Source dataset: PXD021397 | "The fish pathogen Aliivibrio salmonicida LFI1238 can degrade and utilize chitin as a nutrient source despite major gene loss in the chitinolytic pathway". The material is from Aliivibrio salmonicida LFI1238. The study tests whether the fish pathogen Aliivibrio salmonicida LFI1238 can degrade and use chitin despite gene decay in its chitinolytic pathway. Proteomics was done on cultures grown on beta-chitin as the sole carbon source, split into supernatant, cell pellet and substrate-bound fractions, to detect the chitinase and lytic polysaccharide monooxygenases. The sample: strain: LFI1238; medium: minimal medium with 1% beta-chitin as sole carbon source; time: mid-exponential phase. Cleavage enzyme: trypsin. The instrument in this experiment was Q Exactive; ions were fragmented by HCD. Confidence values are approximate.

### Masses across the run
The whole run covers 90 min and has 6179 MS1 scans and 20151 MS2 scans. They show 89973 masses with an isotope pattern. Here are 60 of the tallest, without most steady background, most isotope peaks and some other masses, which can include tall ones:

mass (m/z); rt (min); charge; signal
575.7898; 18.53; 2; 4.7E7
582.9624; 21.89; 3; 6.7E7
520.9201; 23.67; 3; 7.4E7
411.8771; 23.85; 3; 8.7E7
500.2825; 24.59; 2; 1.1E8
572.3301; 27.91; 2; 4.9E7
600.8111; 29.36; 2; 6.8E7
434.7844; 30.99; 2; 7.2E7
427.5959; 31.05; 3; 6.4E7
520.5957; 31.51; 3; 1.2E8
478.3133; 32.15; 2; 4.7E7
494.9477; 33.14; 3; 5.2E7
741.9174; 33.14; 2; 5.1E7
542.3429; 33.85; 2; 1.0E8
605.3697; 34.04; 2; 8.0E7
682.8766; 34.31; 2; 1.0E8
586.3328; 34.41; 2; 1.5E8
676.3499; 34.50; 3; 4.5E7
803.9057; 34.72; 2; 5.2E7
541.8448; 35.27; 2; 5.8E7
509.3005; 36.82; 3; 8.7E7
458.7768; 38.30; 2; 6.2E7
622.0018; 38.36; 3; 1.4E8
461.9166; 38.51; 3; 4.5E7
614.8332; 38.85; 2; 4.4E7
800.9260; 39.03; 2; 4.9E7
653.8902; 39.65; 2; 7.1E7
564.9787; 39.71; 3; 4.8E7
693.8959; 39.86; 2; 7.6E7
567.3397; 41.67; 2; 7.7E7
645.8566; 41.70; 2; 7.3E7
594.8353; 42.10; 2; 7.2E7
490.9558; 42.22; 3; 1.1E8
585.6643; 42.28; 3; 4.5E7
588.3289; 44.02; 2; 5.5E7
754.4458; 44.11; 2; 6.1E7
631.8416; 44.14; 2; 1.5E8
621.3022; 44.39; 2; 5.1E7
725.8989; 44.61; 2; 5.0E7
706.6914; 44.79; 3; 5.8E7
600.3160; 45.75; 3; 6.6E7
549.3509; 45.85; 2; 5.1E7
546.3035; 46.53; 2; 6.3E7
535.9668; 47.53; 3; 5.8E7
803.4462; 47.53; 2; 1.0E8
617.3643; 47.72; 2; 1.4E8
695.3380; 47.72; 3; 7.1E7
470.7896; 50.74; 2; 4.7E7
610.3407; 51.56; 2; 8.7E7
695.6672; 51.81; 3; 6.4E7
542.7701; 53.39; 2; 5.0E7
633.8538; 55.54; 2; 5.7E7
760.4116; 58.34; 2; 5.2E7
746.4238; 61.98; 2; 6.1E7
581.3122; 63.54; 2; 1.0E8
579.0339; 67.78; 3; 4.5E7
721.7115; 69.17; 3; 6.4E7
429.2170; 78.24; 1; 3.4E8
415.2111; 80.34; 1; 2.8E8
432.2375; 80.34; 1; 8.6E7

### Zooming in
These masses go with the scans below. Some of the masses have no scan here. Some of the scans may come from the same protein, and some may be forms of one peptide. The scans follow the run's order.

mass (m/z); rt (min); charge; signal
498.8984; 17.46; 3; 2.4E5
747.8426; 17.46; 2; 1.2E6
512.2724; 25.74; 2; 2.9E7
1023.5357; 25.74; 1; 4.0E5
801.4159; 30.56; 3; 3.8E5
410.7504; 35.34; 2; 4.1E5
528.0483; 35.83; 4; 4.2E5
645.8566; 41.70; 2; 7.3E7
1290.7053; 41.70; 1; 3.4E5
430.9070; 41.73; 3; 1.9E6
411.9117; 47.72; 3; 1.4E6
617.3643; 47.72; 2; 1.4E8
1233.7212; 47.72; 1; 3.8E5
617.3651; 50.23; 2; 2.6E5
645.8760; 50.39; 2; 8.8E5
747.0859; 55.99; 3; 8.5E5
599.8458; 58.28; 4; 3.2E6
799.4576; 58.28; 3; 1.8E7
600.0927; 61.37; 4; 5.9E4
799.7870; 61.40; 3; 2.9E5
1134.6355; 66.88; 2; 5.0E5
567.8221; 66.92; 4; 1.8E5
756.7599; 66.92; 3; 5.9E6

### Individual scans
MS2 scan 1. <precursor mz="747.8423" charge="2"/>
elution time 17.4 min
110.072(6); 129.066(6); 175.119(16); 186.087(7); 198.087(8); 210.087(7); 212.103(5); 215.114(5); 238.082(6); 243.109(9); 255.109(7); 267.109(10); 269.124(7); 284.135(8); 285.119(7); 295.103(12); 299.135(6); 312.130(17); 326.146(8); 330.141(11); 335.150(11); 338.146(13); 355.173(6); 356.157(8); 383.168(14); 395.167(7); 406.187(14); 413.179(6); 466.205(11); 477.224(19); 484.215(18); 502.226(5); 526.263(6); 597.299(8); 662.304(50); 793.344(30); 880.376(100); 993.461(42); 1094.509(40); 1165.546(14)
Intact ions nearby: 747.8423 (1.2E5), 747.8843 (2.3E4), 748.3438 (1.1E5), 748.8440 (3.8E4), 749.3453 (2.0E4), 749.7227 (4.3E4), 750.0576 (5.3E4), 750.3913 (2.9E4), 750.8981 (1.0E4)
Candidate sequences:
1. AGGGSATLSMGQAAC(+57.02)R, probability 0.99
Fragment ions: 175.12 (y1); 335.15 (y2); 406.19 (y3); 477.22 (y4); 662.30 (y6); 793.34 (y7); 880.38 (y8); 993.46 (y9); 1094.51 (y10); 1165.55 (y11); 129.07 (b2); 186.09 (b3); 243.11 (b4); 330.14 (b5); 502.23 (b7); 312.13 (b5-H2O); 383.17 (b6-H2O); 484.22 (b7-H2O); 597.30 (b8-H2O); 215.11 (a4)

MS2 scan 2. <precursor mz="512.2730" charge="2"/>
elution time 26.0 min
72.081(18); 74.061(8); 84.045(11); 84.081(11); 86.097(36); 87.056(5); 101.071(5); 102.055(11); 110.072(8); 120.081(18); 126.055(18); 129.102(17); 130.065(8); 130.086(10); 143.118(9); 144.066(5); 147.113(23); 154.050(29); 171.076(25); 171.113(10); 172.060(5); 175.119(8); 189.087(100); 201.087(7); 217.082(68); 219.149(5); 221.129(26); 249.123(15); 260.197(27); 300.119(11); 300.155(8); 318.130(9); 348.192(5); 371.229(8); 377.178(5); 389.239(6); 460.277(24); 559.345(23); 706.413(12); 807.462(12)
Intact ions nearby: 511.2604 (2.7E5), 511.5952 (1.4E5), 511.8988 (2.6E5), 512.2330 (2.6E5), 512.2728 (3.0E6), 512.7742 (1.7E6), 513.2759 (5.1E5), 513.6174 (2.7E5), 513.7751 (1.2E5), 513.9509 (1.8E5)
Candidate sequences:
1. SETFVAELK, probability 0.99
Fragment ions: 147.11 (y1); 260.20 (y2); 389.24 (y3); 460.28 (y4); 559.35 (y5); 706.41 (y6); 807.46 (y7); 217.08 (b2); 318.13 (b3); 129.10 (y1-H2O); 130.09 (y1-NH3); 371.23 (y3-H2O); 300.12 (b3-H2O); 189.09 (a2); 143.12 (int. VA-CO); 171.11 (int. VA); 201.09 (int. AE); 221.13 (int. TF-CO); 249.12 (int. TF); 300.16 (int. VAE); 348.19 (int. TFV); 72.08 (V immonium); 74.06 (T immonium); 84.05 (E-H2O immonium); 84.08 (K-NH3 immonium); 86.10 (L/I immonium); 102.06 (E immonium); 120.08 (F immonium)

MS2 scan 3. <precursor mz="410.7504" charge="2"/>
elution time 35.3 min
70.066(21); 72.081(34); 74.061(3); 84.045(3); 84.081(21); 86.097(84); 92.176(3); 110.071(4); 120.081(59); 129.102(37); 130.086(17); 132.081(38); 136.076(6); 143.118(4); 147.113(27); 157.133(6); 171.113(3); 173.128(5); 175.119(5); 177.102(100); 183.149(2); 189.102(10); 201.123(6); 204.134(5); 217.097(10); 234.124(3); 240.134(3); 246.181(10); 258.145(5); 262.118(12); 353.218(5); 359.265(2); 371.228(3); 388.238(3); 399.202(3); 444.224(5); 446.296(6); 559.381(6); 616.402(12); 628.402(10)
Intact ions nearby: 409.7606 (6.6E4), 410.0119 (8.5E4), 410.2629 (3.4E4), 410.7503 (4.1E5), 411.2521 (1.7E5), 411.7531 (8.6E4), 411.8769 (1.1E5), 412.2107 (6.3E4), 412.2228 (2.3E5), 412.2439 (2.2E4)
Candidate sequences:
1. (+57.02)-FGLSLVK, probability 0.85
2. something else, probability 0.15
Fragment ions: 147.11 (y1); 246.18 (y2); 359.27 (y3); 446.30 (y4); 559.38 (y5); 616.40 (y6); 262.12 (b2); 129.10 (y1-H2O); 130.09 (y1-NH3); 444.22 (b4-H2O); 177.10 (a1); 234.12 (a2); 143.12 (int. GL-CO); 171.11 (int. GL); 173.13 (int. LS-CO); 201.12 (int. LS); 240.13 (int. GLS-H2O); 258.15 (int. GLS); 371.23 (int. GLSL); 72.08 (V immonium); 84.08 (K-NH3 immonium); 86.10 (L/I immonium); 120.08 (F immonium)

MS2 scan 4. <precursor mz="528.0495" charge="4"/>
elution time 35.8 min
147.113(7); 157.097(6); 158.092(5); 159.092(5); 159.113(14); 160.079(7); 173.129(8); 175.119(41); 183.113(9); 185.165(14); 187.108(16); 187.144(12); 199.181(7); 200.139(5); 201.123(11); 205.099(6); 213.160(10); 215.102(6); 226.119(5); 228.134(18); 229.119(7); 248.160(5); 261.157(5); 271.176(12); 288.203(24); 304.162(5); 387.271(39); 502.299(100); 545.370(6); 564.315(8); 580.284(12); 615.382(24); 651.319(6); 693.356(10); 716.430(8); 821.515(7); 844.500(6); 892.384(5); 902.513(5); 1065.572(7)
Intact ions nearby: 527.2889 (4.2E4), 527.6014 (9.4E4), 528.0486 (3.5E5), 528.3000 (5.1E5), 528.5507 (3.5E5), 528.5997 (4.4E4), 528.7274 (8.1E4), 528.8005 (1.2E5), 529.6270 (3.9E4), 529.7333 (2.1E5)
Candidate sequences:
1. AGVYDKNKLFGVTTLDVIR, probability 0.90
Fragment ions: 175.12 (y1); 288.20 (y2); 387.27 (y3); 502.30 (y4); 615.38 (y5); 716.43 (y6); 228.13 (b3); 158.09 (y1-NH3); 271.18 (y2-NH3); 200.14 (a3); 157.10 (int. GV); 173.13 (int. VT-CO); 183.11 (int. VT-H2O); 185.17 (int. VI-CO); 187.11 (int. DV-CO); 201.12 (int. VT); 205.10 (int. FG); 213.16 (int. VI); 215.10 (int. DV); 229.12 (int. LD)

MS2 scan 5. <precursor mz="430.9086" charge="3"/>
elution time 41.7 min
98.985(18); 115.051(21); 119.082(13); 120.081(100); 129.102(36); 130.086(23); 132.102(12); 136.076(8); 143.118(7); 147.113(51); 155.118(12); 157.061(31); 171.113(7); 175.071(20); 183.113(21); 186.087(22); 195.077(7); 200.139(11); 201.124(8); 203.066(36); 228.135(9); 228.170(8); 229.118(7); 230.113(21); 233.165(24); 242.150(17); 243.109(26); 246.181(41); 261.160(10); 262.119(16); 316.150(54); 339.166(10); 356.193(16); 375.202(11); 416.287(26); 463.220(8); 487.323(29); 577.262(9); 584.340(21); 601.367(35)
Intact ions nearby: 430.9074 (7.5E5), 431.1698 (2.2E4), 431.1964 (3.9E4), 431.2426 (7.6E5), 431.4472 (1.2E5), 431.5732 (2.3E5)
Candidate sequences:
1. SDLFNINAGIVK, probability 0.99
Fragment ions: 147.11 (y1); 246.18 (y2); 416.29 (y4); 487.32 (y5); 601.37 (y6); 203.07 (b2); 316.15 (b3); 463.22 (b4); 577.26 (b5); 129.10 (y1-H2O); 130.09 (y1-NH3); 228.17 (y2-H2O); 584.34 (y6-NH3); 175.07 (a2); 143.12 (int. GI-CO); 171.11 (int. GI); 186.09 (int. NA); 200.14 (int. NI-CO); 201.12 (int. DL-CO); 228.14 (int. NI); 229.12 (int. DL); 233.17 (int. LF-CO); 242.15 (int. AGI); 243.11 (int. NAG); 261.16 (int. LF); 262.12 (int. FN); 356.19 (int. INAG); 375.20 (int. LFN); 120.08 (F immonium)

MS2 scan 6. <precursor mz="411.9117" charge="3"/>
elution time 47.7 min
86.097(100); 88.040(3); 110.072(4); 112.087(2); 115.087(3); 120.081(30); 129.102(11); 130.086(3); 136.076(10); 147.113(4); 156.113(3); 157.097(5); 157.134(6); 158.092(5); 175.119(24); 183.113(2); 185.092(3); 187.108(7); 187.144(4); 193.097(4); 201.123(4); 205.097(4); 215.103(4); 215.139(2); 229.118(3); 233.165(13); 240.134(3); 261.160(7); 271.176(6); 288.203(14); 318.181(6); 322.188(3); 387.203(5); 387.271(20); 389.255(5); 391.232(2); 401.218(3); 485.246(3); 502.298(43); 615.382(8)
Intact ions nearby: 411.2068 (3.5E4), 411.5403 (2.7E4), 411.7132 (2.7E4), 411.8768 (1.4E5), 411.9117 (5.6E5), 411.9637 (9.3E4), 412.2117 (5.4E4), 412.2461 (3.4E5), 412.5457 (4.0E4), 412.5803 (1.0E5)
Relative to scan 4, the neutral mass is about 875.46 Da lighter. Shared peaks include that scan's y1, y2, y3, y4 and y5.
Candidate sequences:
1. LFGVTTLDVIR, probability 0.99
Fragment ions: 175.12 (y1); 288.20 (y2); 387.27 (y3); 502.30 (y4); 615.38 (y5); 261.16 (b2); 318.18 (b3); 158.09 (y1-NH3); 271.18 (y2-NH3); 233.17 (a2); 129.10 (int. GV-CO); 157.10 (int. GV); 183.11 (int. VT-H2O); 187.11 (int. DV-CO); 187.14 (int. TL-CO); 201.12 (int. VT); 205.10 (int. FG); 215.10 (int. DV); 215.14 (int. TL); 229.12 (int. LD); 86.10 (L/I immonium); 88.04 (D immonium); 112.09 (R-NH3 immonium); 120.08 (F immonium)

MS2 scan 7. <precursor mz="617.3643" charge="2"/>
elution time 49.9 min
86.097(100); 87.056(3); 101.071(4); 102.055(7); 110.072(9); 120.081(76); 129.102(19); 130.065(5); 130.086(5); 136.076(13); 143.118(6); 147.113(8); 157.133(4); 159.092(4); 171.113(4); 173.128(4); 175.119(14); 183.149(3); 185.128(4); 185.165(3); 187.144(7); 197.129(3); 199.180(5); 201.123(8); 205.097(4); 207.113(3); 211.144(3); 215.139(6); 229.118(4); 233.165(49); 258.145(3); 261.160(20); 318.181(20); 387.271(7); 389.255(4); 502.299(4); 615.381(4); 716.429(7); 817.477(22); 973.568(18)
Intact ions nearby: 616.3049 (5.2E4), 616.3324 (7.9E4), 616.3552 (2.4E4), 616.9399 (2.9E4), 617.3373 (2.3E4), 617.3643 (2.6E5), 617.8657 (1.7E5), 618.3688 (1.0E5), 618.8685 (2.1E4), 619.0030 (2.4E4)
The same neutral mass as scan 6, in a different charge state, but 2 min later. Recurring here: that scan's b2, b3, y1, y3, y4 and y5.
Candidate sequences:
1. LFGVTTLDVIR, probability 0.99
Fragment ions: 175.12 (y1); 387.27 (y3); 502.30 (y4); 615.38 (y5); 716.43 (y6); 817.48 (y7); 973.57 (y9); 261.16 (b2); 318.18 (b3); 233.17 (a2); 173.13 (int. VT-CO); 187.14 (int. TL-CO); 197.13 (int. TL-H2O); 201.12 (int. VT); 205.10 (int. FG); 215.14 (int. TL); 229.12 (int. LD); 258.15 (int. GVT); 86.10 (L/I immonium); 120.08 (F immonium)

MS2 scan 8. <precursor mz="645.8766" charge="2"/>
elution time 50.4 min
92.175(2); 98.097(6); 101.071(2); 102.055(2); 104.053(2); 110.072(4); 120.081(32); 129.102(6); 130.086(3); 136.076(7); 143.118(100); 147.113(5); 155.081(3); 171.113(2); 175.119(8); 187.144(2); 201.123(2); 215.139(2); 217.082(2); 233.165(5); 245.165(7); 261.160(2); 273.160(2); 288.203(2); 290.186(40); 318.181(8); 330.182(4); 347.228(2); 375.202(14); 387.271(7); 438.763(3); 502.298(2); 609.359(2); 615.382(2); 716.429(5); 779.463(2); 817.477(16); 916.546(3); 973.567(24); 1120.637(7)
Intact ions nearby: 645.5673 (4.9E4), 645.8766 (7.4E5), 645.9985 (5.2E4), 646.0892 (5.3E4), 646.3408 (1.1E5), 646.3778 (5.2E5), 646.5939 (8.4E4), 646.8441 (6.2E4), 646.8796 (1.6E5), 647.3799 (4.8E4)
Against scan 7, this peptide measures about 57.02 Da heavier. Shared peaks include scan 7's y1, y3, y4, y5, y6, y7 and y9. Shifted by that mass: that scan's b2 to 318.18, b3 to 375.20.
Candidate sequences:
1. (+57.02)-LFGVTTLDVIR, probability 0.90
Fragment ions: 175.12 (y1); 288.20 (y2); 387.27 (y3); 502.30 (y4); 615.38 (y5); 716.43 (y6); 817.48 (y7); 916.55 (y8); 973.57 (y9); 1120.64 (y10); 171.11 (b1); 318.18 (b2); 375.20 (b3); 143.12 (a1); 290.19 (a2); 187.14 (int. TL-CO); 201.12 (int. VT); 215.14 (int. TL); 120.08 (F immonium)

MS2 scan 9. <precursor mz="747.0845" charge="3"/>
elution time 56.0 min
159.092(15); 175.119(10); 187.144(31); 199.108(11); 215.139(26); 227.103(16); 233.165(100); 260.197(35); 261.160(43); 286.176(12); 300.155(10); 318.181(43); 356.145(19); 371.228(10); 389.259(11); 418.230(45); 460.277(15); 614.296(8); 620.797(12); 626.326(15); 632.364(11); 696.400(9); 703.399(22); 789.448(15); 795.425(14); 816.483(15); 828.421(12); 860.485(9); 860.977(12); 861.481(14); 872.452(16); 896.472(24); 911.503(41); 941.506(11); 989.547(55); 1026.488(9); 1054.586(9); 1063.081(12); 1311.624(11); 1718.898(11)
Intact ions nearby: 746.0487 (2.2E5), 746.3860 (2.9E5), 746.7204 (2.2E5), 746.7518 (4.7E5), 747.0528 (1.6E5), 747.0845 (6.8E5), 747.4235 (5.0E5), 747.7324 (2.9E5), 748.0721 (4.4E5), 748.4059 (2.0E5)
Candidate sequences:
1. LFGVTTLDVIRSETFVAELK selected as M+1, probability 0.90
Fragment ions: 260.20 (y2); 460.28 (y4); 696.40 (y12²⁺); 860.98 (y15²⁺); 911.50 (y16²⁺); 989.55 (y18²⁺); 1063.08 (y19²⁺); 261.16 (b2); 318.18 (b3); 371.23 (y3-H2O); 789.45 (y7-H2O); 233.17 (a2); 187.14 (int. TL-CO); 215.14 (int. TL); 300.16 (int. VAE); 861.48 (y15²⁺ isotope)

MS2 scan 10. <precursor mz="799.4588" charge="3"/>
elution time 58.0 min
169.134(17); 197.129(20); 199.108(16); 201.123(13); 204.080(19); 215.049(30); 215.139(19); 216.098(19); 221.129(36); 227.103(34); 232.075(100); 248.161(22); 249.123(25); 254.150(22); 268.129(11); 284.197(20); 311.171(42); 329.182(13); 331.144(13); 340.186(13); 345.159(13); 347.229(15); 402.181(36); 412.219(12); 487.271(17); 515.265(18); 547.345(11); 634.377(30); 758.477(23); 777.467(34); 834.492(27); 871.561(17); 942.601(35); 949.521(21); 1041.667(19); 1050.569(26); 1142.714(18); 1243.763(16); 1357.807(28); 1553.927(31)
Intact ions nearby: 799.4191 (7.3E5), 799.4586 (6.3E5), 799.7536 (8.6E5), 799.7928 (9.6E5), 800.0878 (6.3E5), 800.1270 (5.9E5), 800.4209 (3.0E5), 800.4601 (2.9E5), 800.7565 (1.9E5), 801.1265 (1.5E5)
Candidate sequences:
1. AC(+57.02)IGIITNPVNTTVAIAAEVLKK, probability 0.99
Fragment ions: 758.48 (y7); 871.56 (y8); 942.60 (y9); 1041.67 (y10); 1142.71 (y11); 1243.76 (y12); 1357.81 (y13); 1553.93 (y15); 777.47 (y15²⁺); 834.49 (y16²⁺); 232.08 (b2); 345.16 (b3); 402.18 (b4); 515.27 (b5); 204.08 (a2); 487.27 (a5); 169.13 (int. PV-CO); 197.13 (int. PV); 201.12 (int. TV); 215.14 (int. IT); 216.10 (int. TN); 284.20 (int. IGI); 311.17 (int. NPV); 329.18 (int. ITN); 331.14 (int. C(+57.02)IG); 412.22 (int. TNPV)

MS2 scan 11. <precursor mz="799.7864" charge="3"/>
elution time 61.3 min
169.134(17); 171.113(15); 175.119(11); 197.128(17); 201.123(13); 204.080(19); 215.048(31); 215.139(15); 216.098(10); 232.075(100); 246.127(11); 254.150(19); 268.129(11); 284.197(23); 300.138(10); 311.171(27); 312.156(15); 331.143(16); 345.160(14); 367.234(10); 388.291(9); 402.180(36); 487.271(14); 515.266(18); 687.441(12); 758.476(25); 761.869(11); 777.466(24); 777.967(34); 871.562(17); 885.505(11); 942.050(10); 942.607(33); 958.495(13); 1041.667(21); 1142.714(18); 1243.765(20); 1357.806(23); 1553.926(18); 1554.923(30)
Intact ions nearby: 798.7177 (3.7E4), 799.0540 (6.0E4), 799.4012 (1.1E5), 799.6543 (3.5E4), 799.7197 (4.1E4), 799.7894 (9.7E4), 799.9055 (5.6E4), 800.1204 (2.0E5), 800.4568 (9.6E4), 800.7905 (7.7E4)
Compared with scan 10, this peptide measures about 0.98 Da heavier. Recurring here: scan 10's y8, y9, y10, y11, y12, y13, y15 and y15²⁺.
Candidate sequences:
1. AC(+57.02)IGIITN(+0.98)PVNTTVAIAAEVLKK, probability 0.95
Fragment ions: 388.29 (y3); 687.44 (y6); 758.48 (y7); 871.56 (y8); 942.61 (y9); 1041.67 (y10); 1142.71 (y11); 1243.77 (y12); 1357.81 (y13); 1553.93 (y15); 777.47 (y15²⁺); 885.51 (y17²⁺); 942.05 (y18²⁺); 232.08 (b2); 345.16 (b3); 402.18 (b4); 515.27 (b5); 204.08 (a2); 487.27 (a5); 169.13 (int. PV-CO); 171.11 (int. IG); 197.13 (int. PV); 201.12 (int. TV); 215.14 (int. IT); 216.10 (int. NT); 284.20 (int. IGI); 311.17 (int. PVN); 312.16 (int. N(+0.98)PV); 331.14 (int. C(+57.02)IG); 777.97 (y15²⁺ isotope); 1554.92 (y15 isotope)

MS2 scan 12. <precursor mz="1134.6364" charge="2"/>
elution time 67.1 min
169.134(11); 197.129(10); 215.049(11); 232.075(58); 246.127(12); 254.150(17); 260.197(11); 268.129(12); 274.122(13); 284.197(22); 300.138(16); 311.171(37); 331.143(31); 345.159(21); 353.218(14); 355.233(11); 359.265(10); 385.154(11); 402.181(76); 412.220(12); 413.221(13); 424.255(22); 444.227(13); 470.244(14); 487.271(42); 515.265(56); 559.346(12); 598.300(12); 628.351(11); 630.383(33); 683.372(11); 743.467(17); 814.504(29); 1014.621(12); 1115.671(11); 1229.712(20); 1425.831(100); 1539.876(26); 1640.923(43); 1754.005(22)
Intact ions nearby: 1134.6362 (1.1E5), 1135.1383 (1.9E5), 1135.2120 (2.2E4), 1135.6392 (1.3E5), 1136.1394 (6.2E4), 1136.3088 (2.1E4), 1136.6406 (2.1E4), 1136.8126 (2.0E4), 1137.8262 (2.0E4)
Against scan 10, the neutral mass is about 128.10 Da lighter. The peaks in common include scan 10's b2, b3, b4 and b5. Shifted by that mass: scan 10's y7 to 630.38 (y6 here), y8 to 743.47 (y7 here), y9 to 814.50 (y8 here), y11 to 1014.62 (y10 here), y12 to 1115.67 (y11 here).
Candidate sequences:
1. AC(+57.02)IGIITNPVNTTVAIAAEVLK, probability 0.99
Fragment ions: 260.20 (y2); 359.27 (y3); 559.35 (y5); 630.38 (y6); 743.47 (y7); 814.50 (y8); 1014.62 (y10); 1115.67 (y11); 1229.71 (y12); 1425.83 (y14); 1539.88 (y15); 1640.92 (y16); 1754.01 (y17); 232.08 (b2); 345.16 (b3); 402.18 (b4); 515.27 (b5); 628.35 (b6); 487.27 (a5); 169.13 (int. PV-CO); 197.13 (int. PV); 246.13 (int. C(+57.02)I-CO); 274.12 (int. C(+57.02)I); 284.20 (int. IGI); 311.17 (int. NPV); 331.14 (int. C(+57.02)IG); 355.23 (int. VAIA); 412.22 (int. TNPV); 444.23 (int. C(+57.02)IGI)

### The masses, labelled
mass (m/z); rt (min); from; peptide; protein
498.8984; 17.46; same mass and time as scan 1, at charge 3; AGGGSATLSMGQAAC(+57.02)R; mdh
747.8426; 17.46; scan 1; AGGGSATLSMGQAAC(+57.02)R; mdh
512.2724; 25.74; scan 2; SETFVAELK; mdh
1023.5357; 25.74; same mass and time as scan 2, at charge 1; SETFVAELK; mdh
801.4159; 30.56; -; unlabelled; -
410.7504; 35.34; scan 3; (+57.02)-FGLSLVK; mdh
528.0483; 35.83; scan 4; AGVYDKNKLFGVTTLDVIR; mdh
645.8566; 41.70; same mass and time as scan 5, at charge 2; SDLFNINAGIVK; mdh
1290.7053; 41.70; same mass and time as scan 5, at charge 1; SDLFNINAGIVK; mdh
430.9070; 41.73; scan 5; SDLFNINAGIVK; mdh
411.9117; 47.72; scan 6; LFGVTTLDVIR; mdh
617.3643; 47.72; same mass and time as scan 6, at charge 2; LFGVTTLDVIR; mdh
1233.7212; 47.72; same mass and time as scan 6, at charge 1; LFGVTTLDVIR; mdh
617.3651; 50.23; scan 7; LFGVTTLDVIR; mdh
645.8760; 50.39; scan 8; (+57.02)-LFGVTTLDVIR; mdh
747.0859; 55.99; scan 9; LFGVTTLDVIRSETFVAELK selected as M+1; mdh
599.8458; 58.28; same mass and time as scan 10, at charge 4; AC(+57.02)IGIITNPVNTTVAIAAEVLKK; mdh
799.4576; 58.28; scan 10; AC(+57.02)IGIITNPVNTTVAIAAEVLKK; mdh
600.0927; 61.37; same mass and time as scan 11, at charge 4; AC(+57.02)IGIITN(+0.98)PVNTTVAIAAEVLKK; mdh
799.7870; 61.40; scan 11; AC(+57.02)IGIITN(+0.98)PVNTTVAIAAEVLKK; mdh
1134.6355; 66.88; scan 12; AC(+57.02)IGIITNPVNTTVAIAAEVLK; mdh
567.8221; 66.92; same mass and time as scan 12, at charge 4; AC(+57.02)IGIITNPVNTTVAIAAEVLK; mdh
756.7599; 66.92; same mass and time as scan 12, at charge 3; AC(+57.02)IGIITNPVNTTVAIAAEVLK; mdh

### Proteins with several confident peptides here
- Scans 1, 2, 3, 4, 5, 6, 7, 8, 9, 10, 11 and 12: 9 peptides of Malate dehydrogenase (mdh, B6EL39). These scans cover residues 88-99, 112-162 and 218-240 of its 311 residues.